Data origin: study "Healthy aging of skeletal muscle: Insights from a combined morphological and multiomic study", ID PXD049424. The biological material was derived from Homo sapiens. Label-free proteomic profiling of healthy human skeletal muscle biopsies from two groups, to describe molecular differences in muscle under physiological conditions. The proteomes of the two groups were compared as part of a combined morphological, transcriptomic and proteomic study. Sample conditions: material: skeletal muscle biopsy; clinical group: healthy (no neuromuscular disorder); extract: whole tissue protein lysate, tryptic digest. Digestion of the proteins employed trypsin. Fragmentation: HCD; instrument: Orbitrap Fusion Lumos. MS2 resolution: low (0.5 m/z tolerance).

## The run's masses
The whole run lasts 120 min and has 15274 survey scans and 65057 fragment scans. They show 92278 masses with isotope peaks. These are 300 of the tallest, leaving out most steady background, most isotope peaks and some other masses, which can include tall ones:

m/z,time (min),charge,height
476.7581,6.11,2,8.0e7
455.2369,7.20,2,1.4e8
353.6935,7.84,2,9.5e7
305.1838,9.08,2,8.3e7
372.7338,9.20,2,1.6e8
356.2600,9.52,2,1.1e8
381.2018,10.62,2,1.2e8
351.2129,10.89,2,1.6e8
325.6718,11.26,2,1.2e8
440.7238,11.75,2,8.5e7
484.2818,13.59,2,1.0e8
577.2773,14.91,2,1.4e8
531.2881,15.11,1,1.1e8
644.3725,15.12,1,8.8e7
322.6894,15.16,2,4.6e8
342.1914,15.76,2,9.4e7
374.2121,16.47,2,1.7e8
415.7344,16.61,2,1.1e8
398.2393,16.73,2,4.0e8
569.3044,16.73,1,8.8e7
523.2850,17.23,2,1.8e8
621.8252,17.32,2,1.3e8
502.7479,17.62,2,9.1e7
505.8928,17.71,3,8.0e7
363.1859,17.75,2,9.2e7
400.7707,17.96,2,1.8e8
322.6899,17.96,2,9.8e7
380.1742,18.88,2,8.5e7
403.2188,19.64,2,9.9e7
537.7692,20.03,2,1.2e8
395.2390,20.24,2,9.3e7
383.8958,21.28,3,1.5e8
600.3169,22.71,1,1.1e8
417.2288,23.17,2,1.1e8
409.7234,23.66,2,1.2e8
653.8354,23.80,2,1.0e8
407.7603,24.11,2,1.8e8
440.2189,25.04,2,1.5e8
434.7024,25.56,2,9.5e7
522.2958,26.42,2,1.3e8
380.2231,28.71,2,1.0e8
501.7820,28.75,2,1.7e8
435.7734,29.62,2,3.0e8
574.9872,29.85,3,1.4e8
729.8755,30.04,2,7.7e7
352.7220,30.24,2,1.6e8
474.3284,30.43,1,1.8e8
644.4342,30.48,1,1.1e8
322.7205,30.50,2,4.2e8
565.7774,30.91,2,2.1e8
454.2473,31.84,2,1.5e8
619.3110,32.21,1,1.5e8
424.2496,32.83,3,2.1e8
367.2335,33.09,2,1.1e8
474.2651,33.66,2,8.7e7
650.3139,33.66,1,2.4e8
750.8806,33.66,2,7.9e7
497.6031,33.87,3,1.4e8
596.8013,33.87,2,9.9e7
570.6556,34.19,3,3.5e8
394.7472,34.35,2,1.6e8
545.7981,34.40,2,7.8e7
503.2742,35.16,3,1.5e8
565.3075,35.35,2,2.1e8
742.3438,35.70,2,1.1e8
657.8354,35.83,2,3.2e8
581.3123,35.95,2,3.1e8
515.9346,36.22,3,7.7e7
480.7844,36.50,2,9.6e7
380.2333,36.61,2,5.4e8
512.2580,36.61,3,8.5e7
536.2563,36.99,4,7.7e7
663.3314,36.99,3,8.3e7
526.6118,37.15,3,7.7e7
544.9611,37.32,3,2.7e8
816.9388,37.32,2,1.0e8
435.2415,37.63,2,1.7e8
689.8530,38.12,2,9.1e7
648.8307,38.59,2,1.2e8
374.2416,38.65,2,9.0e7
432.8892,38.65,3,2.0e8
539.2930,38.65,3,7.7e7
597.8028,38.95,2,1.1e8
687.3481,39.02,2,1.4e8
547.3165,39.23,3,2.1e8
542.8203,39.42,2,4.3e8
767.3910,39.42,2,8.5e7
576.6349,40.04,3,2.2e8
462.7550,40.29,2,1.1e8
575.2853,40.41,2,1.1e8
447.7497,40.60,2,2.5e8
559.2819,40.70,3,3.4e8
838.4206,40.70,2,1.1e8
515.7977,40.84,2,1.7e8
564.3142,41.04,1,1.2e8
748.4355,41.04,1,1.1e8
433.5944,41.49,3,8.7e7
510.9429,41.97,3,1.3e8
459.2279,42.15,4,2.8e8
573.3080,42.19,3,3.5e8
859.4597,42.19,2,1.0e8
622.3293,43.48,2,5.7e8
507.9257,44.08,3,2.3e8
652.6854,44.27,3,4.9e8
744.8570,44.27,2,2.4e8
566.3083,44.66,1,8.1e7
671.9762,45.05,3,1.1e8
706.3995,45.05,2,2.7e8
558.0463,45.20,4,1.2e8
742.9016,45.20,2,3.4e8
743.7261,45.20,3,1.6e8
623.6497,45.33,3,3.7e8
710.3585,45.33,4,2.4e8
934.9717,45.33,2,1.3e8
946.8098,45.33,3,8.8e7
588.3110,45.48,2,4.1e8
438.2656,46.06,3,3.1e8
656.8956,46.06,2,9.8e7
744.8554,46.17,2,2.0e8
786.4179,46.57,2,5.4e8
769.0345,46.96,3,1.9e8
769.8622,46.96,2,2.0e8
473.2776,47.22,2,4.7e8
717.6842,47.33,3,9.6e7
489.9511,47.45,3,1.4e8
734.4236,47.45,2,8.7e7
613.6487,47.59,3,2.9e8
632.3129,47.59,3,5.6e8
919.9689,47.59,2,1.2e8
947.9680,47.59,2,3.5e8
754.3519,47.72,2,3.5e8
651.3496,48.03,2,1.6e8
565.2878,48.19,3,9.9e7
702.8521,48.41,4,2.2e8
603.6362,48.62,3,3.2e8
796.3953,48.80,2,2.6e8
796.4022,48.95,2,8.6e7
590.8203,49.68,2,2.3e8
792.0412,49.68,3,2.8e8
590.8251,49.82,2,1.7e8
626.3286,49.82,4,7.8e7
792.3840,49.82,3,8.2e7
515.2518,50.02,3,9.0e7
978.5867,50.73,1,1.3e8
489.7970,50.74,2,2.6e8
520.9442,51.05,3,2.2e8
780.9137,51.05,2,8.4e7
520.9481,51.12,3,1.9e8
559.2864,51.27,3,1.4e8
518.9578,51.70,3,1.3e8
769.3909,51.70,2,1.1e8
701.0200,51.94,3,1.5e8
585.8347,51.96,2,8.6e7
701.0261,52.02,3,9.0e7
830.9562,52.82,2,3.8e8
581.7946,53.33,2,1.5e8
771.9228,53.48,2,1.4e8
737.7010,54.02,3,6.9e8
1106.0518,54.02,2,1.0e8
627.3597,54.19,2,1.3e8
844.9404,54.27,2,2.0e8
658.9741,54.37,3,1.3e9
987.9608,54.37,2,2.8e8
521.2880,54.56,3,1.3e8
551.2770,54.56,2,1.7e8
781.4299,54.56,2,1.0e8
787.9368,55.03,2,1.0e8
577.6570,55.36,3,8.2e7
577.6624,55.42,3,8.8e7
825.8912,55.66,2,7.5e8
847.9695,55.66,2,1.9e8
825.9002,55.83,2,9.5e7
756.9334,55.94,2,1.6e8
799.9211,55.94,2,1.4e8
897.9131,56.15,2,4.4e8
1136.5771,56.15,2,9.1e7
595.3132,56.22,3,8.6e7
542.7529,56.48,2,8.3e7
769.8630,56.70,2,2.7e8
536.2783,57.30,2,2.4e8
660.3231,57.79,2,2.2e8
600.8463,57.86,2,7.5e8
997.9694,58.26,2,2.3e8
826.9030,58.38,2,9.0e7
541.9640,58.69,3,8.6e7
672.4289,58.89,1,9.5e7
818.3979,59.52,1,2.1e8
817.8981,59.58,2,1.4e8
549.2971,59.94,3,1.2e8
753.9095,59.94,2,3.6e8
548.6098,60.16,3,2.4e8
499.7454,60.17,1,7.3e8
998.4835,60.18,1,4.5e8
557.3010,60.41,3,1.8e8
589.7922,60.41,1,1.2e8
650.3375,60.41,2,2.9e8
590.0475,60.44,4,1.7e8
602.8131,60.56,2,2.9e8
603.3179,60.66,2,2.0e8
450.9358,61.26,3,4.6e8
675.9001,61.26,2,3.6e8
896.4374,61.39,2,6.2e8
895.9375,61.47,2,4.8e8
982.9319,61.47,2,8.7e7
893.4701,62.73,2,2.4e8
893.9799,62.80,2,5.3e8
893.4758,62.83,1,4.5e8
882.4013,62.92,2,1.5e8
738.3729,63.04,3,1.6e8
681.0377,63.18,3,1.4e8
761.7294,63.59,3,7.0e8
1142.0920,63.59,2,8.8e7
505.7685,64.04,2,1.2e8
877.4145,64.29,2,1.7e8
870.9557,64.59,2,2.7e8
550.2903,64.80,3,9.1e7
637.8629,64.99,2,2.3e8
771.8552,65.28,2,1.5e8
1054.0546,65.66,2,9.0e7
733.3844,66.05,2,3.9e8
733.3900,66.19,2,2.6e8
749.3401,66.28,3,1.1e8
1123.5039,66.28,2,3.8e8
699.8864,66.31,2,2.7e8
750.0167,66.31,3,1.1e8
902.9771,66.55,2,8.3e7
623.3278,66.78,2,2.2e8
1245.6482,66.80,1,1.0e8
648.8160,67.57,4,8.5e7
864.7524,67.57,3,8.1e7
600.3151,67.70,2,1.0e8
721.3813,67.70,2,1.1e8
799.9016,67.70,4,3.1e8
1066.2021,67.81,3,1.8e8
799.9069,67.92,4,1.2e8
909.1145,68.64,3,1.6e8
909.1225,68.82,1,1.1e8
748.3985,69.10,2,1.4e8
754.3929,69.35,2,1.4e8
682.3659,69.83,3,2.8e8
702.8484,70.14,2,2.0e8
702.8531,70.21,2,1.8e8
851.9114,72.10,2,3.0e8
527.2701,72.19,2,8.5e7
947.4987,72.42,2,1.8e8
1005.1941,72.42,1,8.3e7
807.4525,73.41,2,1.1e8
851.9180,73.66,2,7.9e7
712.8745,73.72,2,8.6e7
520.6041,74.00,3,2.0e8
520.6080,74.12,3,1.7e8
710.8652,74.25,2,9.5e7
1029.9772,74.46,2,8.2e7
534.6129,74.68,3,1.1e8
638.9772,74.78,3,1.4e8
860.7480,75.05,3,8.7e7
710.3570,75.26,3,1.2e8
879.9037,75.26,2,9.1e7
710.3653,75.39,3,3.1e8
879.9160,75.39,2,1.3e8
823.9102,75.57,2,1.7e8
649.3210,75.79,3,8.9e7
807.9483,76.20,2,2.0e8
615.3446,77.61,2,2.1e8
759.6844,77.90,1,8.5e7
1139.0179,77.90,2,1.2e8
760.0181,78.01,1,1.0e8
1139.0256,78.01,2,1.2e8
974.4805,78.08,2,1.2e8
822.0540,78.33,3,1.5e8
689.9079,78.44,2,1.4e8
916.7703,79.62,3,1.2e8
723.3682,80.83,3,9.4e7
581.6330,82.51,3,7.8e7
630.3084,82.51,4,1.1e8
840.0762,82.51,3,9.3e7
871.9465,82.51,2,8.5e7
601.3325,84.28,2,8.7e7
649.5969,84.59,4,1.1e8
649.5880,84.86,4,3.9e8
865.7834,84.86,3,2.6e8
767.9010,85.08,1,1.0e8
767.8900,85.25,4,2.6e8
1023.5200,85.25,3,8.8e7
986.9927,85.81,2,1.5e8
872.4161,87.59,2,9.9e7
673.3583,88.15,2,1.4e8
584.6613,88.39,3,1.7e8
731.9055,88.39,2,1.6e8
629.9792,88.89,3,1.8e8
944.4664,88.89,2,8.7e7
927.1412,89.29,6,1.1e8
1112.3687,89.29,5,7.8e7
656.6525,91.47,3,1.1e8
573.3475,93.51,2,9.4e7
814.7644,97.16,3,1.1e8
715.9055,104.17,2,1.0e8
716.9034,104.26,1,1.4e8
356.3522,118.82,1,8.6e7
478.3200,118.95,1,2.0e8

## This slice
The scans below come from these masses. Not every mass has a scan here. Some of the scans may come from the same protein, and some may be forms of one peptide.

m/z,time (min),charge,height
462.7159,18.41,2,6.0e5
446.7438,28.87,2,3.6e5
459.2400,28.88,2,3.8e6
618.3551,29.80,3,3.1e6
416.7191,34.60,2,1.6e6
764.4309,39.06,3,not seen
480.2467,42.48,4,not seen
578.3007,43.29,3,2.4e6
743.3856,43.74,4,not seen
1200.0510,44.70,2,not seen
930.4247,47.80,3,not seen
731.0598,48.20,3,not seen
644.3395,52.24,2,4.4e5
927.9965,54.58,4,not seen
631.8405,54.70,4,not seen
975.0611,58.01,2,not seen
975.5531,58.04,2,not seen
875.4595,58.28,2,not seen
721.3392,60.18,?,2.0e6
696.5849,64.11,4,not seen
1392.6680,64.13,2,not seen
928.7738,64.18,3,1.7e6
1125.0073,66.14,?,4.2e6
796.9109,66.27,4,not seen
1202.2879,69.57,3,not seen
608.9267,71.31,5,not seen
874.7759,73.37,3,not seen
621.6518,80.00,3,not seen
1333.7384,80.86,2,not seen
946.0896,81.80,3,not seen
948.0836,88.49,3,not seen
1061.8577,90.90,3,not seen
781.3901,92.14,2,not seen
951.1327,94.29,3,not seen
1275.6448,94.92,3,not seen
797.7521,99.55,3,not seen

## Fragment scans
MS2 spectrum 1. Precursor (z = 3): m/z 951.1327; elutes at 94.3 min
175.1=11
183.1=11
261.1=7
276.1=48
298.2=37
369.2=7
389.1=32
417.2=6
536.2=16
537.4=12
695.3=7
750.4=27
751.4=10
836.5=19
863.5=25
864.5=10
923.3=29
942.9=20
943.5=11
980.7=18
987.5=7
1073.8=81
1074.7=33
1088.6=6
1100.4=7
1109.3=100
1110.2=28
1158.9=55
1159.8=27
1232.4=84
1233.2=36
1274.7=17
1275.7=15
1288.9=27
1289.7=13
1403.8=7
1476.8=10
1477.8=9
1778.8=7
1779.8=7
Peak identities: 175.1 [y1], 417.2 [y3], 750.4 [y6], 863.5 [y7], 1274.7 [y12], 695.3 [y13++], 1476.8 [y14], 923.3 [y17++], 980.7 [y18++], 1109.3 [y20++], 1158.9 [y21++], 1232.4 [y22++], 1288.9 [y23++], 276.1 [b2], 389.1 [b3], 536.2 [b4], 1778.8 [b16], 1100.4 [y20-H2O++], 1073.8 [y19++ or y9], 751.4 [y6 isotope], 1275.7 [y12 isotope], 1477.8 [y14 isotope], 1779.8 [b16 isotope]
Best match: DC[Carbamidomethyl]IFVAWDRPDSDGGSPIIGYLIER - 99%
From: Titin (TTN, Q8WZ42)

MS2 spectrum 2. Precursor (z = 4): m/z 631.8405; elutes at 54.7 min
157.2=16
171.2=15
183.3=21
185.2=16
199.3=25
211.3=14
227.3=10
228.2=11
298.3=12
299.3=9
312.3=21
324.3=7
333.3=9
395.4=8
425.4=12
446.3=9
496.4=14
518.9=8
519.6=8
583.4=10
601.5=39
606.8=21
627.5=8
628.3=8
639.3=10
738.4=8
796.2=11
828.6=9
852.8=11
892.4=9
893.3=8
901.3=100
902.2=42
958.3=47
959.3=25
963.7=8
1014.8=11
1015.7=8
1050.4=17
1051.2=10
Peak identities: 333.3 [y3], 446.3 [y4], 583.4 [y5], 518.9 [y9++], 738.4 [y13++], 796.2 [y14++], 852.8 [y15++], 901.3 [y16++], 601.5 [y16+++], 958.3 [y17++], 199.3 [b2], 312.3 [b3], 425.4 [b4], 496.4 [b5], 171.2 [a2], 627.5 [precursor-H2O++++]
Best match: TPILAIN[Deamidated]PIDRPGEPENLHIADK - 55%; alternatively TPILAINPIDRPGEPEN[Deamidated]LHIADK - 25%; alternatively something unlisted - 20%
The peaks do not settle the modification site.
From: Titin (TTN, Q8WZ42), if the peptide is right

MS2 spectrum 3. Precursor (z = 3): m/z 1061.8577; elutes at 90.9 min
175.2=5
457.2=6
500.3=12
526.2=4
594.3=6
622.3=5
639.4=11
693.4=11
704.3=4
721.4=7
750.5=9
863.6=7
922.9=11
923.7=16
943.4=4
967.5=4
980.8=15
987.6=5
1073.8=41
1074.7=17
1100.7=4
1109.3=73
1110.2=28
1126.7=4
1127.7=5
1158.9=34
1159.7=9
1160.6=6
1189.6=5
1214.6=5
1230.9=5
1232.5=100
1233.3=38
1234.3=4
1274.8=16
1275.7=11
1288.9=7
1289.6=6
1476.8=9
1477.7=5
Against scan 1, the neutral mass is about 332.17 Da heavier. The peaks in common include that scan's y12, y14, y17++, y18++, y20++, y21++, y22++ and y23++. Shifted by that mass: that scan's b3 to 721.4 (b6 here).
Peak identities: 175.2 [y1], 750.5 [y6], 863.6 [y7], 1274.8 [y12], 1476.8 [y14], 922.9 [y17++], 980.8 [y18++], 1109.3 [y20++], 1158.9 [y21++], 1232.5 [y22++], 1288.9 [y23++], 457.2 [b4], 721.4 [b6], 967.5 [b8], 693.4 [y5 or a6], 1073.8 [y19++ or y9], 1275.7 [y12 isotope]
Best match: VNKDC[Trioxidation]IFVAWDRPDSDGGSPIIGYLIER - 85%; alternatively something unlisted - 15%
From: Titin (TTN, Q8WZ42)

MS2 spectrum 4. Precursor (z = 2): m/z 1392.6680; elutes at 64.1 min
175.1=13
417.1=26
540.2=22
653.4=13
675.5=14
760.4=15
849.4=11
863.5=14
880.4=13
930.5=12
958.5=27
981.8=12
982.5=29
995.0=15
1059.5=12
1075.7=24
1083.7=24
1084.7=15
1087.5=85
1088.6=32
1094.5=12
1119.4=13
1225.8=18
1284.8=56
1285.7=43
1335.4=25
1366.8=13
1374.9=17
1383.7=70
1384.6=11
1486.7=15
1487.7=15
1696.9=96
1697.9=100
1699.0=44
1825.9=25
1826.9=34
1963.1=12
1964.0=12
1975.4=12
Peak identities: 540.2 [y4], 760.4 [y6], 1083.7 [y9], 1284.8 [y12], 1486.7 [y14], 1696.9 [y16], 849.4 [y16++], 1825.9 [y17], 1963.1 [y18], 1225.8 [y22++], 958.5 [b8], 1087.5 [b9], 417.1 [b4-H2O], 1366.8 [b12-H2O], 930.5 [a8], 1059.5 [a9], 175.1 [y1 or a2], 1084.7 [y9 isotope], 1088.6 [b9 isotope], 1285.7 [y12 isotope], 1487.7 [y14 isotope], 1697.9 [y16 isotope], 1826.9 [y17 isotope], 1964.0 [y18 isotope]
Best match: DSMTISWHEPLSDGGSPILGYHVER at M+1 - 90%
From: Titin (TTN, Q8WZ42)

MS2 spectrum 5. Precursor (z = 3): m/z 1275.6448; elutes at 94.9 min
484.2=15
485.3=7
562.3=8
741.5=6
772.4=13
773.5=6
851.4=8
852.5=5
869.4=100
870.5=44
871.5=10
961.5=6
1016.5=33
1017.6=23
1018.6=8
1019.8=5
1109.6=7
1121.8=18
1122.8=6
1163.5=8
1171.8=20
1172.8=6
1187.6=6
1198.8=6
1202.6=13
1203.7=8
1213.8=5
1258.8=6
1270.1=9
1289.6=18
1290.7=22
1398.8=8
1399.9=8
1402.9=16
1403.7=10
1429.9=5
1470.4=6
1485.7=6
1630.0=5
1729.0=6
Peak identities: 562.3 [y6], 772.4 [y8], 869.4 [y9], 1016.5 [y10], 1202.6 [y11], 1289.6 [y12], 1402.9 [y13], 1163.5 [y21++], 484.2 [b4], 961.5 [b9], 1398.8 [b14], 851.4 [y9-H2O], 1270.1 [precursor-H2O+++], 773.5 [y8 isotope], 870.5 [y9 isotope], 1017.6 [y10 isotope], 1203.7 [y11 isotope], 1399.9 [b14 isotope], 1403.7 [y13 isotope]
Best match: VLDRPGPPEGPLAVTEVTSEKC[Trioxidation]VLSWFPPLDDGGAK - 35%; alternatively something unlisted - 65%
From: Titin (TTN, Q8WZ42), if the peptide is right

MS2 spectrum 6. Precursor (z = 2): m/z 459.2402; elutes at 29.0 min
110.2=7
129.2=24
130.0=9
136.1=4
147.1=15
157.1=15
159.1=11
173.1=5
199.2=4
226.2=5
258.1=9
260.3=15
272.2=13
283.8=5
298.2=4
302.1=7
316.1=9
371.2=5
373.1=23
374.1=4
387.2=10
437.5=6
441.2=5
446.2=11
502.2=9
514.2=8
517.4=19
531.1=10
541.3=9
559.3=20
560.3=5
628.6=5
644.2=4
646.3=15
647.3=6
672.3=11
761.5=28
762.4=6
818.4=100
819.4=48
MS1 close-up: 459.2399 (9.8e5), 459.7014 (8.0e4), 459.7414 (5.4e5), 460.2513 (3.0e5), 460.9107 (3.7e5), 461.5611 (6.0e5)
Peak identities: 147.1 [y1], 260.3 [y2], 446.2 [y3], 517.4 [y4], 646.3 [y5], 761.5 [y6], 818.4 [y7], 157.1 [b2], 272.2 [b3], 373.1 [a4], 129.2 [a2 or y1-H2O], 159.1 [immonium W], 647.3 [y5 isotope], 762.4 [y6 isotope], 819.4 [y7 isotope]
Best match: VGDEAWIK - 99%
From: Titin (TTN, Q8WZ42)

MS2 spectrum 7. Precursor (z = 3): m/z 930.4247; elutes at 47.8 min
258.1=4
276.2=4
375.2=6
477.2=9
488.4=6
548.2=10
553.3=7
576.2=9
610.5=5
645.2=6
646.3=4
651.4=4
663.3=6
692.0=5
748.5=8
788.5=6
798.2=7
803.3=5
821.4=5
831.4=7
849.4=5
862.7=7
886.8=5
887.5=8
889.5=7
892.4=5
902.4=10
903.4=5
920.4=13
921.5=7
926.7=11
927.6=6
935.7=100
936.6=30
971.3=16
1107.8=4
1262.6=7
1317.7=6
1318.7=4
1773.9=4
Peak identities: 276.2 [y2], 375.2 [y3], 488.4 [y4], 651.4 [y5], 788.5 [y6], 889.5 [y7], 1317.7 [y12], 935.7 [y17++], 971.3 [y18++], 1107.8 [y20++], 477.2 [b4], 576.2 [b5], 663.3 [b6], 849.4 [b7], 920.4 [b8], 258.1 [y2-H2O], 926.7 [y17-H2O++], 645.2 [b6-H2O], 831.4 [b7-H2O], 902.4 [b8-H2O], 548.2 [a5], 821.4 [a7], 903.4 [b8-H2O isotope], 921.5 [b8 isotope], 1318.7 [y12 isotope]
Best match: TSC[Trioxidation]HVSWAPPENDGGSQVTHYIVEK - 85%; alternatively something unlisted - 15%
From: Titin (TTN, Q8WZ42)

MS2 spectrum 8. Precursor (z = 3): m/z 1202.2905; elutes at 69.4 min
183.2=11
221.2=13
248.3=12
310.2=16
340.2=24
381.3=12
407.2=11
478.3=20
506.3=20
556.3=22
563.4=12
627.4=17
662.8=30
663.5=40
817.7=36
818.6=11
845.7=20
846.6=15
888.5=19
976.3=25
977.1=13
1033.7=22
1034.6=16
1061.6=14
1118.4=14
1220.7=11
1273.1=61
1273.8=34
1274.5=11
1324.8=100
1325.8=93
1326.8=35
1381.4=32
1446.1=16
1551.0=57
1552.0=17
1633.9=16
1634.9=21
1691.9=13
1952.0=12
Peak identities: 248.3 [y2], 563.4 [y5], 888.5 [y8], 1324.8 [y12], 662.8 [y12++], 1633.9 [y15], 817.7 [y15++], 976.3 [y18++], 1118.4 [y21++], 1273.1 [y24++], 221.2 [b2], 506.3 [b5], 1061.6 [b10], 478.3 [a5], 1325.8 [y12 isotope]
Best match: YGVGEPLESEPVLAVNPYGPPDPPKNPEVTTITK - 90%
From: Titin (TTN, Q8WZ42)

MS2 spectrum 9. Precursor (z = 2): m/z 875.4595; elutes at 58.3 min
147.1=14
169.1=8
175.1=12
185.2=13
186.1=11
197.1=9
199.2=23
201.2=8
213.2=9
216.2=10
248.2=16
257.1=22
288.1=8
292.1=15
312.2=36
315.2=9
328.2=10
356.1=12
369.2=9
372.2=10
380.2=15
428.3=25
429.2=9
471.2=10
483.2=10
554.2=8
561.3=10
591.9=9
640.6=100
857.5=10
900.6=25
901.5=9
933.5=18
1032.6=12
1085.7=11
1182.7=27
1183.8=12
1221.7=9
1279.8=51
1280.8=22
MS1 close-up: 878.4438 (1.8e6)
Peak identities: 147.1 [y1], 248.2 [y2], 900.6 [y8], 1085.7 [y10], 1182.7 [y11], 591.9 [y11++], 1279.8 [y12], 640.6 [y12++], 257.1 [b2], 356.1 [b3], 471.2 [b4], 328.2 [a3], 901.5 [y8 isotope], 1183.8 [y11 isotope], 1280.8 [y12 isotope]
Best match: [Formyl]-MPVDPPGKPEVIDVTK - 85%; alternatively something unlisted - 15%
From: Titin (TTN, Q8WZ42)

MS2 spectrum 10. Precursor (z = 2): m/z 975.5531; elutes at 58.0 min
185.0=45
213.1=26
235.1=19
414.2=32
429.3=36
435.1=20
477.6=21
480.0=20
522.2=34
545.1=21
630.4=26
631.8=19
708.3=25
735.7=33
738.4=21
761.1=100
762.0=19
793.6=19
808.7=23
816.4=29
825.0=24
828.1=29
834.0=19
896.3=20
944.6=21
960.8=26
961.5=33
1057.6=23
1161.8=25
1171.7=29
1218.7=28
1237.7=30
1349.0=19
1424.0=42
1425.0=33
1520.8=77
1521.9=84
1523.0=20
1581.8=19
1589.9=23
Peak identities: nothing assigned
Best match: none found

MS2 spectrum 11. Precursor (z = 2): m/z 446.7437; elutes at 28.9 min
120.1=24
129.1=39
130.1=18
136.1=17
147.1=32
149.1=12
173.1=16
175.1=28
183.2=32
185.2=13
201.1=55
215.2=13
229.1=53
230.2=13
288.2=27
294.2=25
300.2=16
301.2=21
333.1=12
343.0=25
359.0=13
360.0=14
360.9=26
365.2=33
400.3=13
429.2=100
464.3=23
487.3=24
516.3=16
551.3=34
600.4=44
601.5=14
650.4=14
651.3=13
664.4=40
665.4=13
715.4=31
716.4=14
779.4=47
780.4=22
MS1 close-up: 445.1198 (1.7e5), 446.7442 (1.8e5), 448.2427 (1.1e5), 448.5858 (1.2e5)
Peak identities: 147.1 [y1], 294.2 [y2], 365.2 [y3], 464.3 [y4], 551.3 [y5], 664.4 [y6], 779.4 [y7], 229.1 [b2], 429.2 [b4], 129.1 [y1-H2O], 201.1 [a2], 665.4 [y6 isotope], 780.4 [y7 isotope]
Best match: IDLSVAM[Oxidation]K - 99%
From: Titin (TTN, Q8WZ42)

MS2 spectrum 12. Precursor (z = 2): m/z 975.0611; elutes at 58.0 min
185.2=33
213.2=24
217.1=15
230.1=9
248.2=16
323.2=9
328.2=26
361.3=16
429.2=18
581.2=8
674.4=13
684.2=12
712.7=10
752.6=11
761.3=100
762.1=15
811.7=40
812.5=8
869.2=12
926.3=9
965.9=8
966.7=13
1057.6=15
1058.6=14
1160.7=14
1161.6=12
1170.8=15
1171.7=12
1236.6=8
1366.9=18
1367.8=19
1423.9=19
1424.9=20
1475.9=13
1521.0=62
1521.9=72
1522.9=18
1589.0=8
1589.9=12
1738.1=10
Peak identities: 248.2 [y2], 361.3 [y3], 674.4 [y6], 1057.6 [y9], 1170.8 [y10], 1366.9 [y12], 684.2 [y12++], 1423.9 [y13], 712.7 [y13++], 1521.0 [y14], 761.3 [y14++], 811.7 [y15++], 869.2 [y16++], 213.2 [b2], 328.2 [b3], 429.2 [b4], 1589.0 [b15], 230.1 [y2-H2O], 185.2 [a2], 965.9 [precursor-H2O++], 1171.7 [y10 isotope], 1424.9 [y13 isotope], 1521.9 [y14 isotope]
Best match: VLDTPGPVLNLRPTDITK - 99%
From: Titin (TTN, Q8WZ42)

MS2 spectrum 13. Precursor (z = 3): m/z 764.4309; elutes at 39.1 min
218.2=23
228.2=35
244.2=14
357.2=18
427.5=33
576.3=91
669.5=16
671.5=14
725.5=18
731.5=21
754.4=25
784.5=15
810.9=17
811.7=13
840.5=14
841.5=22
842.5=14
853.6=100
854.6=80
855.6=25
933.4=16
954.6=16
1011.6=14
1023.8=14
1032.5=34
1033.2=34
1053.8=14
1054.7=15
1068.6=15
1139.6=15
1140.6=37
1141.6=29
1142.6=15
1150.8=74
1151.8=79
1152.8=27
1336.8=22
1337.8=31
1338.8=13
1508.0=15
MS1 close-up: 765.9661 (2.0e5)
Peak identities: 218.2 [y2], 669.5 [y6], 853.6 [y8], 1053.8 [y10], 1150.8 [y11], 576.3 [y11++], 1336.8 [y13], 725.5 [y14++], 810.9 [y16++], 1032.5 [y20++], 731.5 [y21+++], 228.2 [b2], 671.5 [b6], 784.5 [b7], 841.5 [b8], 954.6 [b9], 1011.6 [b10], 1140.6 [b11], 427.5 [y12+++ or y8++], 842.5 [b8 isotope], 1141.6 [b11 isotope]
Best match: VKAENEIGIGEPSLPSRPVVAK at M+1 - 40%; alternatively VKAENEIGIGEPSLPSR[Deamidated]PVVAK - 30%; alternatively something unlisted - 30%
Either deamidation, or the instrument picked a heavier isotope.
From: Titin (TTN, Q8WZ42), if the peptide is right

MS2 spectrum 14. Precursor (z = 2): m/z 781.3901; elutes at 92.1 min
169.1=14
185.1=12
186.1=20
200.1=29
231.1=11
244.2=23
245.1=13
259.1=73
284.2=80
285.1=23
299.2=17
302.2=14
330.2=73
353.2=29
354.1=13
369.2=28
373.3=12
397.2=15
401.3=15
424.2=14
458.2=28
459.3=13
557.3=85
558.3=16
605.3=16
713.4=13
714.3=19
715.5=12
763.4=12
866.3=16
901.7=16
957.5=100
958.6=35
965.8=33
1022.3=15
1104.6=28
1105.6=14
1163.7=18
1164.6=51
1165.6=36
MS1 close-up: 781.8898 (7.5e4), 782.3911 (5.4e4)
Peak identities: 244.2 [y2], 373.3 [y3], 557.3 [y5], 713.4 [y7], 957.5 [y9], 1104.6 [y10], 259.1 [b2], 330.2 [b3], 458.2 [b4], 605.3 [b5], 231.1 [a2], 302.2 [a3], 558.3 [y5 isotope], 958.6 [y9 isotope], 1105.6 [y10 isotope]
Best match: [Formyl]-MVAQFPFGVPSEPK - 85%; alternatively something unlisted - 15%
From: Titin (TTN, Q8WZ42)

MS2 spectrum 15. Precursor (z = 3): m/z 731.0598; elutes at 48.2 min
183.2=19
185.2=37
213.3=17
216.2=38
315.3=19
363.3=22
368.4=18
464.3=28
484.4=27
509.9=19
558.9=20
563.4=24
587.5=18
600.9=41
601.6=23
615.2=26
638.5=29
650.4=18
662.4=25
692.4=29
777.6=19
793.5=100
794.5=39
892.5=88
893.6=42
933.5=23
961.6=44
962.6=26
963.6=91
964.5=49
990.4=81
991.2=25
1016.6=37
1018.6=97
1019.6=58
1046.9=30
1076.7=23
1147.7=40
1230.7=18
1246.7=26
Peak identities: 363.3 [y3], 464.3 [y4], 563.4 [y5], 692.4 [y6], 793.5 [y7], 892.5 [y8], 963.6 [y9], 1076.7 [y10], 587.5 [y11++], 1230.7 [y12], 777.6 [y15++], 990.4 [y19++], 1046.9 [y20++], 213.3 [b2], 484.4 [b4], 638.5 [b6], 368.4 [b7++], 961.6 [b9], 1018.6 [b10], 509.9 [b10++], 615.2 [b12++], 650.4 [b13++], 185.2 [a2], 933.5 [a9], 794.5 [y7 isotope], 893.6 [y8 isotope], 962.6 [b9 isotope], 964.5 [y9 isotope], 1019.6 [b10 isotope]
Best match: VLDRPGPPEGPLAVTEVTSEK - 99%
From: Titin (TTN, Q8WZ42)

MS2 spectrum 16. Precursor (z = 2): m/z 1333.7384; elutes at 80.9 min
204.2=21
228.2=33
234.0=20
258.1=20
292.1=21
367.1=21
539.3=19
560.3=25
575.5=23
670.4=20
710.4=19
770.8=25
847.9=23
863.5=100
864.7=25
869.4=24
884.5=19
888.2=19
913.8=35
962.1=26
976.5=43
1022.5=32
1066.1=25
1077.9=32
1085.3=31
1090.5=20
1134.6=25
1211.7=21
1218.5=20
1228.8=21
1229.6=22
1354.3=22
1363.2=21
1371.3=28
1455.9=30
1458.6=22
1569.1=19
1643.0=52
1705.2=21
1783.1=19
Peak identities: 863.5 [y9], 976.5 [y10], 1228.8 [y12], 1455.9 [y14], 1569.1 [y15], 1783.1 [y17], 228.2 [b2], 1211.7 [y12-NH3], 367.1 [b4-NH3], 864.7 [y9 isotope]
Best match: NIVGEVGDVITIQVHDIPGPPTGPIK at M+1 - 90%
From: Titin (TTN, Q8WZ42)

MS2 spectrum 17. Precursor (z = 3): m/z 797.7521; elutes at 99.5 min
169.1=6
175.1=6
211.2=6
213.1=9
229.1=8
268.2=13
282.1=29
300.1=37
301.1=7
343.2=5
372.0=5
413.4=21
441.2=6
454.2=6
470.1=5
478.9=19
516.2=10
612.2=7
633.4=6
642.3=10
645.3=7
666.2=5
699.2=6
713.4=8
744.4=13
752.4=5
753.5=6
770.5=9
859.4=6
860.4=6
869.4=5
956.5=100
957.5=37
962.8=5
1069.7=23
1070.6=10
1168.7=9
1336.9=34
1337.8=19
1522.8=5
Peak identities: 175.1 [y1], 516.2 [y4], 645.3 [y5], 744.4 [y6], 859.4 [y7], 956.5 [y8], 478.9 [y8++], 1069.7 [y9], 1168.7 [y10], 1336.9 [y12], 1522.8 [y14], 229.1 [b2], 300.1 [b3], 413.4 [b4], 642.3 [b6], 713.4 [b7], 770.5 [b8], 869.4 [b9], 211.2 [b2-H2O], 282.1 [b3-H2O], 752.4 [b8-H2O], 957.5 [y8 isotope], 1070.6 [y9 isotope], 1337.8 [y12 isotope]
Best match: [Formyl]-ISAINDAGVGEPAVIPDVEIVER - 85%; alternatively something unlisted - 15%
From: Titin (TTN, Q8WZ42)

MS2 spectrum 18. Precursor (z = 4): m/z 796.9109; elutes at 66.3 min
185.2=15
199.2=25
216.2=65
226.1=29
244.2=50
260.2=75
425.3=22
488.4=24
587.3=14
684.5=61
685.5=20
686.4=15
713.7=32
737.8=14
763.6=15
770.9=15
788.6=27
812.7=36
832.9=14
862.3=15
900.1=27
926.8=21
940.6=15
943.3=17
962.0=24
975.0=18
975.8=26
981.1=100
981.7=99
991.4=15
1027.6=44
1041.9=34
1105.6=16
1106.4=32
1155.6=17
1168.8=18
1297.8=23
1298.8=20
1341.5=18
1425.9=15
Peak identities: 260.2 [y2], 488.4 [y4], 587.3 [y5], 684.5 [y6], 812.7 [y7], 1298.8 [y11], 763.6 [y13++], 862.3 [y15++], 991.4 [y17++], 1041.9 [y18++], 1106.4 [y19++], 737.8 [y19+++], 1155.6 [y20++], 770.9 [y20+++], 832.9 [y21+++], 244.2 [b2], 900.1 [b24+++], 226.1 [b2-H2O], 216.2 [a2], 685.5 [y6 isotope]
Best match: NEGGESDWVKTEEVVVKEDLQ[Deamidated]KPVLDLK - 15%; alternatively NEGGESDWVKTEEVVVKEDLQKPVLDLK at M+1 - 15%; alternatively something unlisted - 70%
From: Titin (TTN, Q8WZ42), if the peptide is right

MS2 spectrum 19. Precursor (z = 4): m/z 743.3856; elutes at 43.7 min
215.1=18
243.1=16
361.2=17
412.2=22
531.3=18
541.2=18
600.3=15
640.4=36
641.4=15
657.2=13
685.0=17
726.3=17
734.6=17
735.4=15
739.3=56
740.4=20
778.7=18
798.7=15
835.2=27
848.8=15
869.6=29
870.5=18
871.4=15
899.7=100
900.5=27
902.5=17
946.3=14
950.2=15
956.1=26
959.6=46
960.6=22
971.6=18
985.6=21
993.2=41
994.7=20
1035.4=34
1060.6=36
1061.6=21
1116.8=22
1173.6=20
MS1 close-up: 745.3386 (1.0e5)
Peak identities: 412.2 [y3], 541.2 [y4], 640.4 [y5], 902.5 [y7], 959.6 [y8], 1060.6 [y9], 1173.6 [y10], 778.7 [b15++], 835.2 [b16++], 600.3 [b17+++], 956.1 [b18++], 1035.4 [b20++], 1116.8 [b21++], 726.3 [b7-H2O], 899.7 [b17++ or b25+++], 641.4 [y5 isotope], 960.6 [y8 isotope], 1061.6 [y9 isotope]
Best match: KSASLAWGKPHYDGGLEITGYVVEHQK - 90%
From: Titin (TTN, Q8WZ42)

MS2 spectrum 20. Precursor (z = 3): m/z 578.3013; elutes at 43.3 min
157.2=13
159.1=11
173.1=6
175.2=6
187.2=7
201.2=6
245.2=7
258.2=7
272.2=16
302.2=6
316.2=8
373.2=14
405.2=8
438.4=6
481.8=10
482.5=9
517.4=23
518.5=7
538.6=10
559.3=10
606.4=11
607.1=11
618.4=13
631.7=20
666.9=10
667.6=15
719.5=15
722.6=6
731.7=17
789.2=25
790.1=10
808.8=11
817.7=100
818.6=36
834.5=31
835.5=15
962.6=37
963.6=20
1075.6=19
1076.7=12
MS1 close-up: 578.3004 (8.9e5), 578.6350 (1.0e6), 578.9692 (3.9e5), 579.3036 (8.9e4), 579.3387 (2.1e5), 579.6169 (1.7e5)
Relative to scan 6, this peptide measures about 815.42 Da heavier. Shared peaks include that scan's b2 and b3. Moved by the same mass: that scan's y1 to 962.6 (y9 here), y2 to 1075.6 (y10 here).
Peak identities: 175.2 [y1], 517.4 [y5], 618.4 [y6], 719.5 [y7], 834.5 [y8], 962.6 [y9], 481.8 [y9++], 1075.6 [y10], 538.6 [y10++], 631.7 [y11++], 666.9 [y12++], 731.7 [y13++], 789.2 [y14++], 817.7 [y15++], 157.2 [b2], 272.2 [b3], 201.2 [b4++], 722.6 [y13-H2O++], 373.2 [a4], 159.1 [immonium W], 518.5 [y5 isotope], 835.5 [y8 isotope], 963.6 [y9 isotope], 1076.7 [y10 isotope]
Best match: VGDEAWIKDTTGTALR - 99%
From: Titin (TTN, Q8WZ42)

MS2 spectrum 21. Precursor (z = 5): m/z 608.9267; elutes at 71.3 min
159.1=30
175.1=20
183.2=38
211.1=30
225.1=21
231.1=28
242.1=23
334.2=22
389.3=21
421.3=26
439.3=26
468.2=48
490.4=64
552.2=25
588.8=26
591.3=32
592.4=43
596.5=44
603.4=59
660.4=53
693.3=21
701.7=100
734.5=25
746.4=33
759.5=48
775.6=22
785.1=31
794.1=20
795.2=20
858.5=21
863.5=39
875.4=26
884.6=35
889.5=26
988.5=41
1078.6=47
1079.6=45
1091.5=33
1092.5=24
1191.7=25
Peak identities: 660.4 [y5], 759.5 [y6], 858.5 [y7], 1078.6 [y9], 1191.7 [y10], 596.5 [y10++], 701.7 [y12++], 794.1 [y15++], 225.1 [b2], 439.3 [b4], 552.2 [b5], 588.8 [b11++], 785.1 [b15++], 421.3 [b4-H2O], 591.3 [b6-H2O], 159.1 [immonium W]
Best match: HSITLGWGKPVYDGGAPIIGYVVEMRPK - 99%
From: Titin (TTN, Q8WZ42)

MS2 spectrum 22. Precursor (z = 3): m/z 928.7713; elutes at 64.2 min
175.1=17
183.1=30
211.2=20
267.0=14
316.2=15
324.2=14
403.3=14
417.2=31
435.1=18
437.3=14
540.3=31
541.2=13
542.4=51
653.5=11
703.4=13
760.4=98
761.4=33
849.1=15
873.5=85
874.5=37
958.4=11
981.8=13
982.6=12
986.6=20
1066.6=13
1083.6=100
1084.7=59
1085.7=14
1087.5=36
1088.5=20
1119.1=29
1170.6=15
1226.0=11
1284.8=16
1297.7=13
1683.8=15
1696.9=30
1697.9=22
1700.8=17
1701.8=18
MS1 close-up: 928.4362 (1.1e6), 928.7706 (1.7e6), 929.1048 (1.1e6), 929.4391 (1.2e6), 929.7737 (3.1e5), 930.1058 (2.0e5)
Peak identities: nothing assigned
Best match: no confident match

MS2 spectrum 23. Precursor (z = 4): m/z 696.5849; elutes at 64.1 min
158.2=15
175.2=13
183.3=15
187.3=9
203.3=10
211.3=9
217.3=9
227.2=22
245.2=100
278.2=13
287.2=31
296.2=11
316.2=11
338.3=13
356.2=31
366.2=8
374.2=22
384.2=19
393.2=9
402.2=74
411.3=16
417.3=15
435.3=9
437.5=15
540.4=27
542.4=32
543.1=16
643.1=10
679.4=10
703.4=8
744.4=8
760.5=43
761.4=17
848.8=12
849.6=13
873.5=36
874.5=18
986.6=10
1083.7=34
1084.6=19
Peak identities: 175.2 [y1], 540.4 [y4], 703.4 [y5], 760.5 [y6], 873.5 [y7], 437.5 [y7++], 986.6 [y8], 1083.7 [y9], 542.4 [y9++], 643.1 [y12++], 203.3 [b2], 435.3 [b4], 411.3 [b7++], 158.2 [y1-NH3], 287.2 [y2-NH3], 316.2 [b3-H2O], 417.3 [b4-H2O], 761.4 [y6 isotope], 874.5 [y7 isotope], 1084.6 [y9 isotope]
Best match: DSMTISWHEPLSDGGSPILGYHVER - 90%
From: Titin (TTN, Q8WZ42)

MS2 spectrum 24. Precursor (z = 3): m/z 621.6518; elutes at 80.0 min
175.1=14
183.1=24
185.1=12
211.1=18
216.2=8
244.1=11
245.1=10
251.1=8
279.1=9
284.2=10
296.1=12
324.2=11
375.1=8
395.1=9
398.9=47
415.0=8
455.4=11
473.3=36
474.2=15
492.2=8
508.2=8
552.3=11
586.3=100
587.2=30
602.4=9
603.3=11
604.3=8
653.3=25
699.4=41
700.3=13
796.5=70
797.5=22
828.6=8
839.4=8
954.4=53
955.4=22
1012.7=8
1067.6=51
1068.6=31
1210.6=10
Peak identities: 473.3 [y5], 586.3 [y6], 699.4 [y7], 796.5 [y8], 398.9 [y8++], 455.4 [y9++], 1210.6 [y11], 653.3 [b6], 839.4 [b7], 954.4 [b8], 1067.6 [b9], 244.1 [y2-H2O], 185.1 [b2-H2O], 284.2 [b3-H2O], 375.1 [a4], 175.1 [y1 or a2], 474.2 [y5 isotope], 587.2 [y6 isotope], 700.3 [y7 isotope], 797.5 [y8 isotope], 955.4 [b8 isotope], 1068.6 [b9 isotope]
Best match: DSVTLHWDLPLID[Dehydrated]GGSR - 50%; alternatively DSVTLHWDLPLIDGGS[Dehydrated]R - 40%
The peaks do not settle the modification site.
From: Titin (TTN, Q8WZ42)

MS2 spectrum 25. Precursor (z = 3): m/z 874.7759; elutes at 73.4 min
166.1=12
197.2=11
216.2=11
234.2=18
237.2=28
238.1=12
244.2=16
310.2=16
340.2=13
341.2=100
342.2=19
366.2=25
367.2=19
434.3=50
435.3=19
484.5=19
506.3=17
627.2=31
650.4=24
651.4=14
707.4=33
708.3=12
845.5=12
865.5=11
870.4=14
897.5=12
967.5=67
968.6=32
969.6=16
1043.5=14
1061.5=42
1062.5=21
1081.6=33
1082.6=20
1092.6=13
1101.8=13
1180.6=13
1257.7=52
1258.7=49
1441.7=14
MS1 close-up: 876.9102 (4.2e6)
Peak identities: 244.2 [y2], 341.2 [y3], 650.4 [y6], 707.4 [y7], 870.4 [y8], 967.5 [y9], 484.5 [y9++], 1081.6 [y10], 1180.6 [y11], 506.3 [b5], 1061.5 [b10], 1257.7 [b12], 1441.7 [b14], 1043.5 [b10-H2O], 845.5 [b8 or y16++], 708.3 [y7 isotope], 968.6 [y9 isotope], 1062.5 [b10 isotope], 1082.6 [y10 isotope], 1258.7 [b12 isotope]
Best match: YGVGEPLESEPVLAVNPYGPPDPPK at M+1 - 90%
From: Titin (TTN, Q8WZ42)

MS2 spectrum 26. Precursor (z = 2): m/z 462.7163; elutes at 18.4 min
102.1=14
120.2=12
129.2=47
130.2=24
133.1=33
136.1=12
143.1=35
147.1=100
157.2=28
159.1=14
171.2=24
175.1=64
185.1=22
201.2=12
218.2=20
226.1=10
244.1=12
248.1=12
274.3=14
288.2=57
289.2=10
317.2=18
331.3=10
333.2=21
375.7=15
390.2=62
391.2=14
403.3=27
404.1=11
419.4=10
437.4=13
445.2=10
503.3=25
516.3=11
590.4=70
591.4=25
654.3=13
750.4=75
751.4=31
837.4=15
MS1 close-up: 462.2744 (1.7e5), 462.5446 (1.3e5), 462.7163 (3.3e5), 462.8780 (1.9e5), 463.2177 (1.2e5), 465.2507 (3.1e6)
Peak identities: 333.2 [y2], 390.2 [y3], 503.3 [y4], 590.4 [y5], 750.4 [y6], 375.7 [y6++], 837.4 [y7], 419.4 [y7++], 175.1 [b2], 129.2 [y1-H2O], 157.2 [b2-H2O], 317.2 [b3-H2O], 147.1 [y1 or a2], 159.1 [immonium W], 391.2 [y3 isotope], 591.4 [y5 isotope], 751.4 [y6 isotope]
Best match: SSC[Carbamidomethyl]SIGWK - 99%
From: Titin (TTN, Q8WZ42)

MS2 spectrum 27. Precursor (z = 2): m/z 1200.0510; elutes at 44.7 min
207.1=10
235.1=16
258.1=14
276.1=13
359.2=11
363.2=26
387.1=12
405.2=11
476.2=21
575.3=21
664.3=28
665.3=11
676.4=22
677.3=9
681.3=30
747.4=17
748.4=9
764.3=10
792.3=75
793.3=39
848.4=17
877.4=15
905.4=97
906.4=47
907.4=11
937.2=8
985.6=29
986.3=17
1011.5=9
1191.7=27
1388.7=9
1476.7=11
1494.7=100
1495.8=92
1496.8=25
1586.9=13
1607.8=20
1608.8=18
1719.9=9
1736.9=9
Peak identities: 276.1 [y2], 405.2 [y3], 575.3 [y5], 676.4 [y6], 747.4 [y7], 848.4 [y8], 1011.5 [y9], 1494.7 [y13], 1607.8 [y14], 937.2 [y16++], 985.6 [y17++], 258.1 [b2], 359.2 [b3], 664.3 [b6], 792.3 [b7], 905.4 [b8], 1388.7 [b12], 387.1 [y3-H2O], 1476.7 [y13-H2O], 764.3 [a7], 877.4 [a8], 665.3 [b6 isotope], 677.3 [y6 isotope], 748.4 [y7 isotope], 793.3 [b7 isotope], 906.4 [b8 isotope], 1495.8 [y13 isotope], 1608.8 [y14 isotope]
Best match: C[Carbamidomethyl]N[Ammonia-loss]TAPHQIPQEEYTATGLEEK - 65%; alternatively C[Carbamidomethyl]NTAPHQ[Ammonia-loss]IPQEEYTATGLEEK - 5%; alternatively something unlisted - 30%
The peaks do not settle the modification site.
From: Titin (TTN, Q8WZ42), if the peptide is right

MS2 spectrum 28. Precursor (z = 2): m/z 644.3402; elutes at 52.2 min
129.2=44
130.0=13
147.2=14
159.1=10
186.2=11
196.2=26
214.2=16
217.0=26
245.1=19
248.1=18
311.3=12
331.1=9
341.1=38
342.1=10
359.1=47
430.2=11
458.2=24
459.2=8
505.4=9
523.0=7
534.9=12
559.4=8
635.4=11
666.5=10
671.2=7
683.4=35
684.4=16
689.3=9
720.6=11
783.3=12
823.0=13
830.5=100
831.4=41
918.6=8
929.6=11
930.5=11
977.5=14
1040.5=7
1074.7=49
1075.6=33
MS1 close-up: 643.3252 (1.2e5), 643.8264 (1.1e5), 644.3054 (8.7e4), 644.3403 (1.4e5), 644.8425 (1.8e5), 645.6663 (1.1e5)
Peak identities: 147.2 [y1], 248.1 [y2], 505.4 [y4], 830.5 [y7], 977.5 [y8], 1074.7 [y9], 214.2 [b2], 311.3 [b3], 458.2 [b4], 783.3 [b7], 1040.5 [b9], 129.2 [y1-H2O], 196.2 [b2-H2O], 186.2 [a2], 430.2 [a4], 635.4 [precursor-H2O++], 159.1 [immonium W], 459.2 [b4 isotope], 831.4 [y7 isotope], 1075.6 [y9 isotope]
Best match: [Formyl]-GKPFPEVAWTK - 90%
From: Titin (TTN, Q8WZ42)

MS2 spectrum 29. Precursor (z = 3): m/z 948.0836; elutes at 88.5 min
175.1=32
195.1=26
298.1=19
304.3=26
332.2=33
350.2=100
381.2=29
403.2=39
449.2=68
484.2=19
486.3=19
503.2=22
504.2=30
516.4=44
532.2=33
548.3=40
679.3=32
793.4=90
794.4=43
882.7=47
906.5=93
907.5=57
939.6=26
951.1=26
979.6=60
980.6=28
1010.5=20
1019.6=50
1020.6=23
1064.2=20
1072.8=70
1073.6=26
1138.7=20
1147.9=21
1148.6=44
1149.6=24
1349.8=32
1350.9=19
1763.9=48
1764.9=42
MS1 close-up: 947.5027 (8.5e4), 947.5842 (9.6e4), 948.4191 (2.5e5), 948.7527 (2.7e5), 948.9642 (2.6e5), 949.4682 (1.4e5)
Peak identities: 304.3 [y2], 403.2 [y3], 516.4 [y4], 679.3 [y5], 793.4 [y6], 906.5 [y7], 1019.6 [y8], 1148.6 [y9], 1349.8 [y12], 1763.9 [y16], 882.7 [y16++], 951.1 [y17++], 979.6 [y18++], 1072.8 [y19++], 1147.9 [y20++], 350.2 [b3], 449.2 [b4], 548.3 [b5], 332.2 [b3-H2O], 175.1 [y1 or a2], 794.4 [y6 isotope], 907.5 [y7 isotope], 1020.6 [y8 isotope], 1149.6 [y9 isotope], 1350.9 [y12 isotope], 1764.9 [y16 isotope]
Best match: DSM[Oxidation]VVC[Trioxidation]WGHPDSDGGSEIINYIVER - 90%
From: Titin (TTN, Q8WZ42)

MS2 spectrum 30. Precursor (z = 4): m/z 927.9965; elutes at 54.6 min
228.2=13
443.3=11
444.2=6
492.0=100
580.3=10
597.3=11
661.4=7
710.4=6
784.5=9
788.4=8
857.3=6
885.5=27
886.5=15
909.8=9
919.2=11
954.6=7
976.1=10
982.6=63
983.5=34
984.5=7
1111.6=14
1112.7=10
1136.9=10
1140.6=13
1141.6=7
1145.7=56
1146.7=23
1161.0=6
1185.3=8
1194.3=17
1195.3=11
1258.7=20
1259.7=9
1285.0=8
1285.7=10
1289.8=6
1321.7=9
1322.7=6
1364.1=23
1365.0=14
Peak identities: 788.4 [y7], 885.5 [y8], 443.3 [y8++], 982.6 [y9], 492.0 [y9++], 1111.6 [y10], 1321.7 [y12], 661.4 [y12++], 1136.9 [y21++], 1285.7 [y24++], 857.3 [y24+++], 919.2 [y26+++], 976.1 [y28+++], 228.2 [b2], 784.5 [b7], 954.6 [b9], 1140.6 [b11], 1364.1 [b26++], 909.8 [b26+++], 886.5 [y8 isotope], 983.5 [y9 isotope], 1141.6 [b11 isotope], 1322.7 [y12 isotope]
Best match: VKAENEIGIGEPSLPSR[Deamidated]PVVAKDPIEPPGPPTNFR - 15%; alternatively VKAENEIGIGEPSLPSRPVVAKDPIEPPGPPTNFR at M+1 - 10%; alternatively something unlisted - 75%
Either deamidation, or the instrument picked a heavier isotope.
From: Titin (TTN, Q8WZ42), if the peptide is right

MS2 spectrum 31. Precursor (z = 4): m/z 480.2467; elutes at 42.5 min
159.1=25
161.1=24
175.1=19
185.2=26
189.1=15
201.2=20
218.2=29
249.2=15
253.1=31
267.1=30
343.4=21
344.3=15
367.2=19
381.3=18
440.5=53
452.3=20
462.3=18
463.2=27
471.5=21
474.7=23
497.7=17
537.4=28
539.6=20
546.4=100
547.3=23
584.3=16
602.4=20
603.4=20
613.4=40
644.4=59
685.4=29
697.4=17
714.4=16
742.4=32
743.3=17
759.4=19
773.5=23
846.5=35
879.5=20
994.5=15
Peak identities: 175.1 [y1], 613.4 [y4], 742.4 [y5], 879.5 [y6], 994.5 [y7], 497.7 [y7++], 546.4 [y8++], 714.4 [b6], 463.2 [b8++], 584.3 [b5-NH3], 697.4 [b6-NH3], 644.4 [b11-H2O++], 743.3 [y5 isotope]
Best match: MKVQNLLPDHEYQFR - 99%
From: Titin (TTN, Q8WZ42)

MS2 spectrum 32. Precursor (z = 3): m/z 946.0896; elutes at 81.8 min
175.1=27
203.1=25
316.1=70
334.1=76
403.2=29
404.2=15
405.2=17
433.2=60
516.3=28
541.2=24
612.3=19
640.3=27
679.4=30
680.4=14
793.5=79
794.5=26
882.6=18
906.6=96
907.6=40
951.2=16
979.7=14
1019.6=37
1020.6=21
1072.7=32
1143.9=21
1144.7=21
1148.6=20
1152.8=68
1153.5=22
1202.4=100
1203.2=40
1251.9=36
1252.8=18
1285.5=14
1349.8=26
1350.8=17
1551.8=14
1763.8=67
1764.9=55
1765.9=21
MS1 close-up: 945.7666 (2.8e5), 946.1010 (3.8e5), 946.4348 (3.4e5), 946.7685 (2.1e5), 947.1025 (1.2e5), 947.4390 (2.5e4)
Peak identities: nothing assigned
Best match: no confident match

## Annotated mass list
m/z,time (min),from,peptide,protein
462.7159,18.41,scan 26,SSC[Carbamidomethyl]SIGWK,TTN
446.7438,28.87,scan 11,IDLSVAM[Oxidation]K,TTN
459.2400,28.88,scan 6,VGDEAWIK,TTN
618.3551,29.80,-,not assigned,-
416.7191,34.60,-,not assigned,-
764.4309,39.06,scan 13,VKAENEIGIGEPSLPSRPVVAK at M+1 (only a guess),"TTN, if the peptide is right"
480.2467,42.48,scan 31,MKVQNLLPDHEYQFR,TTN
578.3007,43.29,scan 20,VGDEAWIKDTTGTALR,TTN
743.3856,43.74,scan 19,KSASLAWGKPHYDGGLEITGYVVEHQK,TTN
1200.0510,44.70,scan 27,C[Carbamidomethyl]N[Ammonia-loss]TAPHQIPQEEYTATGLEEK (uncertain),"TTN, if the peptide is right"
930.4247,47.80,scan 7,TSC[Trioxidation]HVSWAPPENDGGSQVTHYIVEK,TTN
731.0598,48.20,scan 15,VLDRPGPPEGPLAVTEVTSEK,TTN
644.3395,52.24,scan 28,[Formyl]-GKPFPEVAWTK,TTN
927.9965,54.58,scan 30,VKAENEIGIGEPSLPSR[Deamidated]PVVAKDPIEPPGPPTNFR (only a guess),"TTN, if the peptide is right"
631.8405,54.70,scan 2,TPILAIN[Deamidated]PIDRPGEPENLHIADK (uncertain),"TTN, if the peptide is right"
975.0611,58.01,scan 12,VLDTPGPVLNLRPTDITK,TTN
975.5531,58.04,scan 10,not assigned,-
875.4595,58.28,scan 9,[Formyl]-MPVDPPGKPEVIDVTK,TTN
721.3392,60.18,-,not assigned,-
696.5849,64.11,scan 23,DSMTISWHEPLSDGGSPILGYHVER,TTN
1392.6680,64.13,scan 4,DSMTISWHEPLSDGGSPILGYHVER at M+1,TTN
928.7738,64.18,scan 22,not assigned,-
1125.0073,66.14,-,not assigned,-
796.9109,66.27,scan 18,NEGGESDWVKTEEVVVKEDLQ[Deamidated]KPVLDLK (only a guess),"TTN, if the peptide is right"
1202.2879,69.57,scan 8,YGVGEPLESEPVLAVNPYGPPDPPKNPEVTTITK,TTN
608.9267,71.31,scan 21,HSITLGWGKPVYDGGAPIIGYVVEMRPK,TTN
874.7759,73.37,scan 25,YGVGEPLESEPVLAVNPYGPPDPPK at M+1,TTN
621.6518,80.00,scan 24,DSVTLHWDLPLID[Dehydrated]GGSR (site uncertain),TTN
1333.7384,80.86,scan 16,NIVGEVGDVITIQVHDIPGPPTGPIK at M+1,TTN
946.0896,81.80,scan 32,not assigned,-
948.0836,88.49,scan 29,DSM[Oxidation]VVC[Trioxidation]WGHPDSDGGSEIINYIVER,TTN
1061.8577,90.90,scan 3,VNKDC[Trioxidation]IFVAWDRPDSDGGSPIIGYLIER,TTN
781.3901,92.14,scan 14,[Formyl]-MVAQFPFGVPSEPK,TTN
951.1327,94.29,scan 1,DC[Carbamidomethyl]IFVAWDRPDSDGGSPIIGYLIER,TTN
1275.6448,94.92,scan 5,VLDRPGPPEGPLAVTEVTSEKC[Trioxidation]VLSWFPPLDDGGAK (only a guess),"TTN, if the peptide is right"
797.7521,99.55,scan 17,[Formyl]-ISAINDAGVGEPAVIPDVEIVER,TTN

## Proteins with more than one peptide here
- Scans 1, 3, 4, 6, 7, 8, 9, 11, 12, 14, 15, 16, 17, 19, 20, 21, 23, 24, 25, 26, 28, 29 and 31: 22 peptides of Titin (TTN, Q8WZ42). These scans cover residues 19154-19164, 19382-19396, 19438-19465, 19640-19664, 20010-20023, 20030-20057, 20115-20130, 20222-20229, 20825-20832, 21614-21656, 21675-21697, 21791-21825, 22069-22094, 22200-22224, 22478-22498 and 22562-22620 of its 34350 residues. Scans 2, 5, 13, 18, 27 and 30 may belong here too.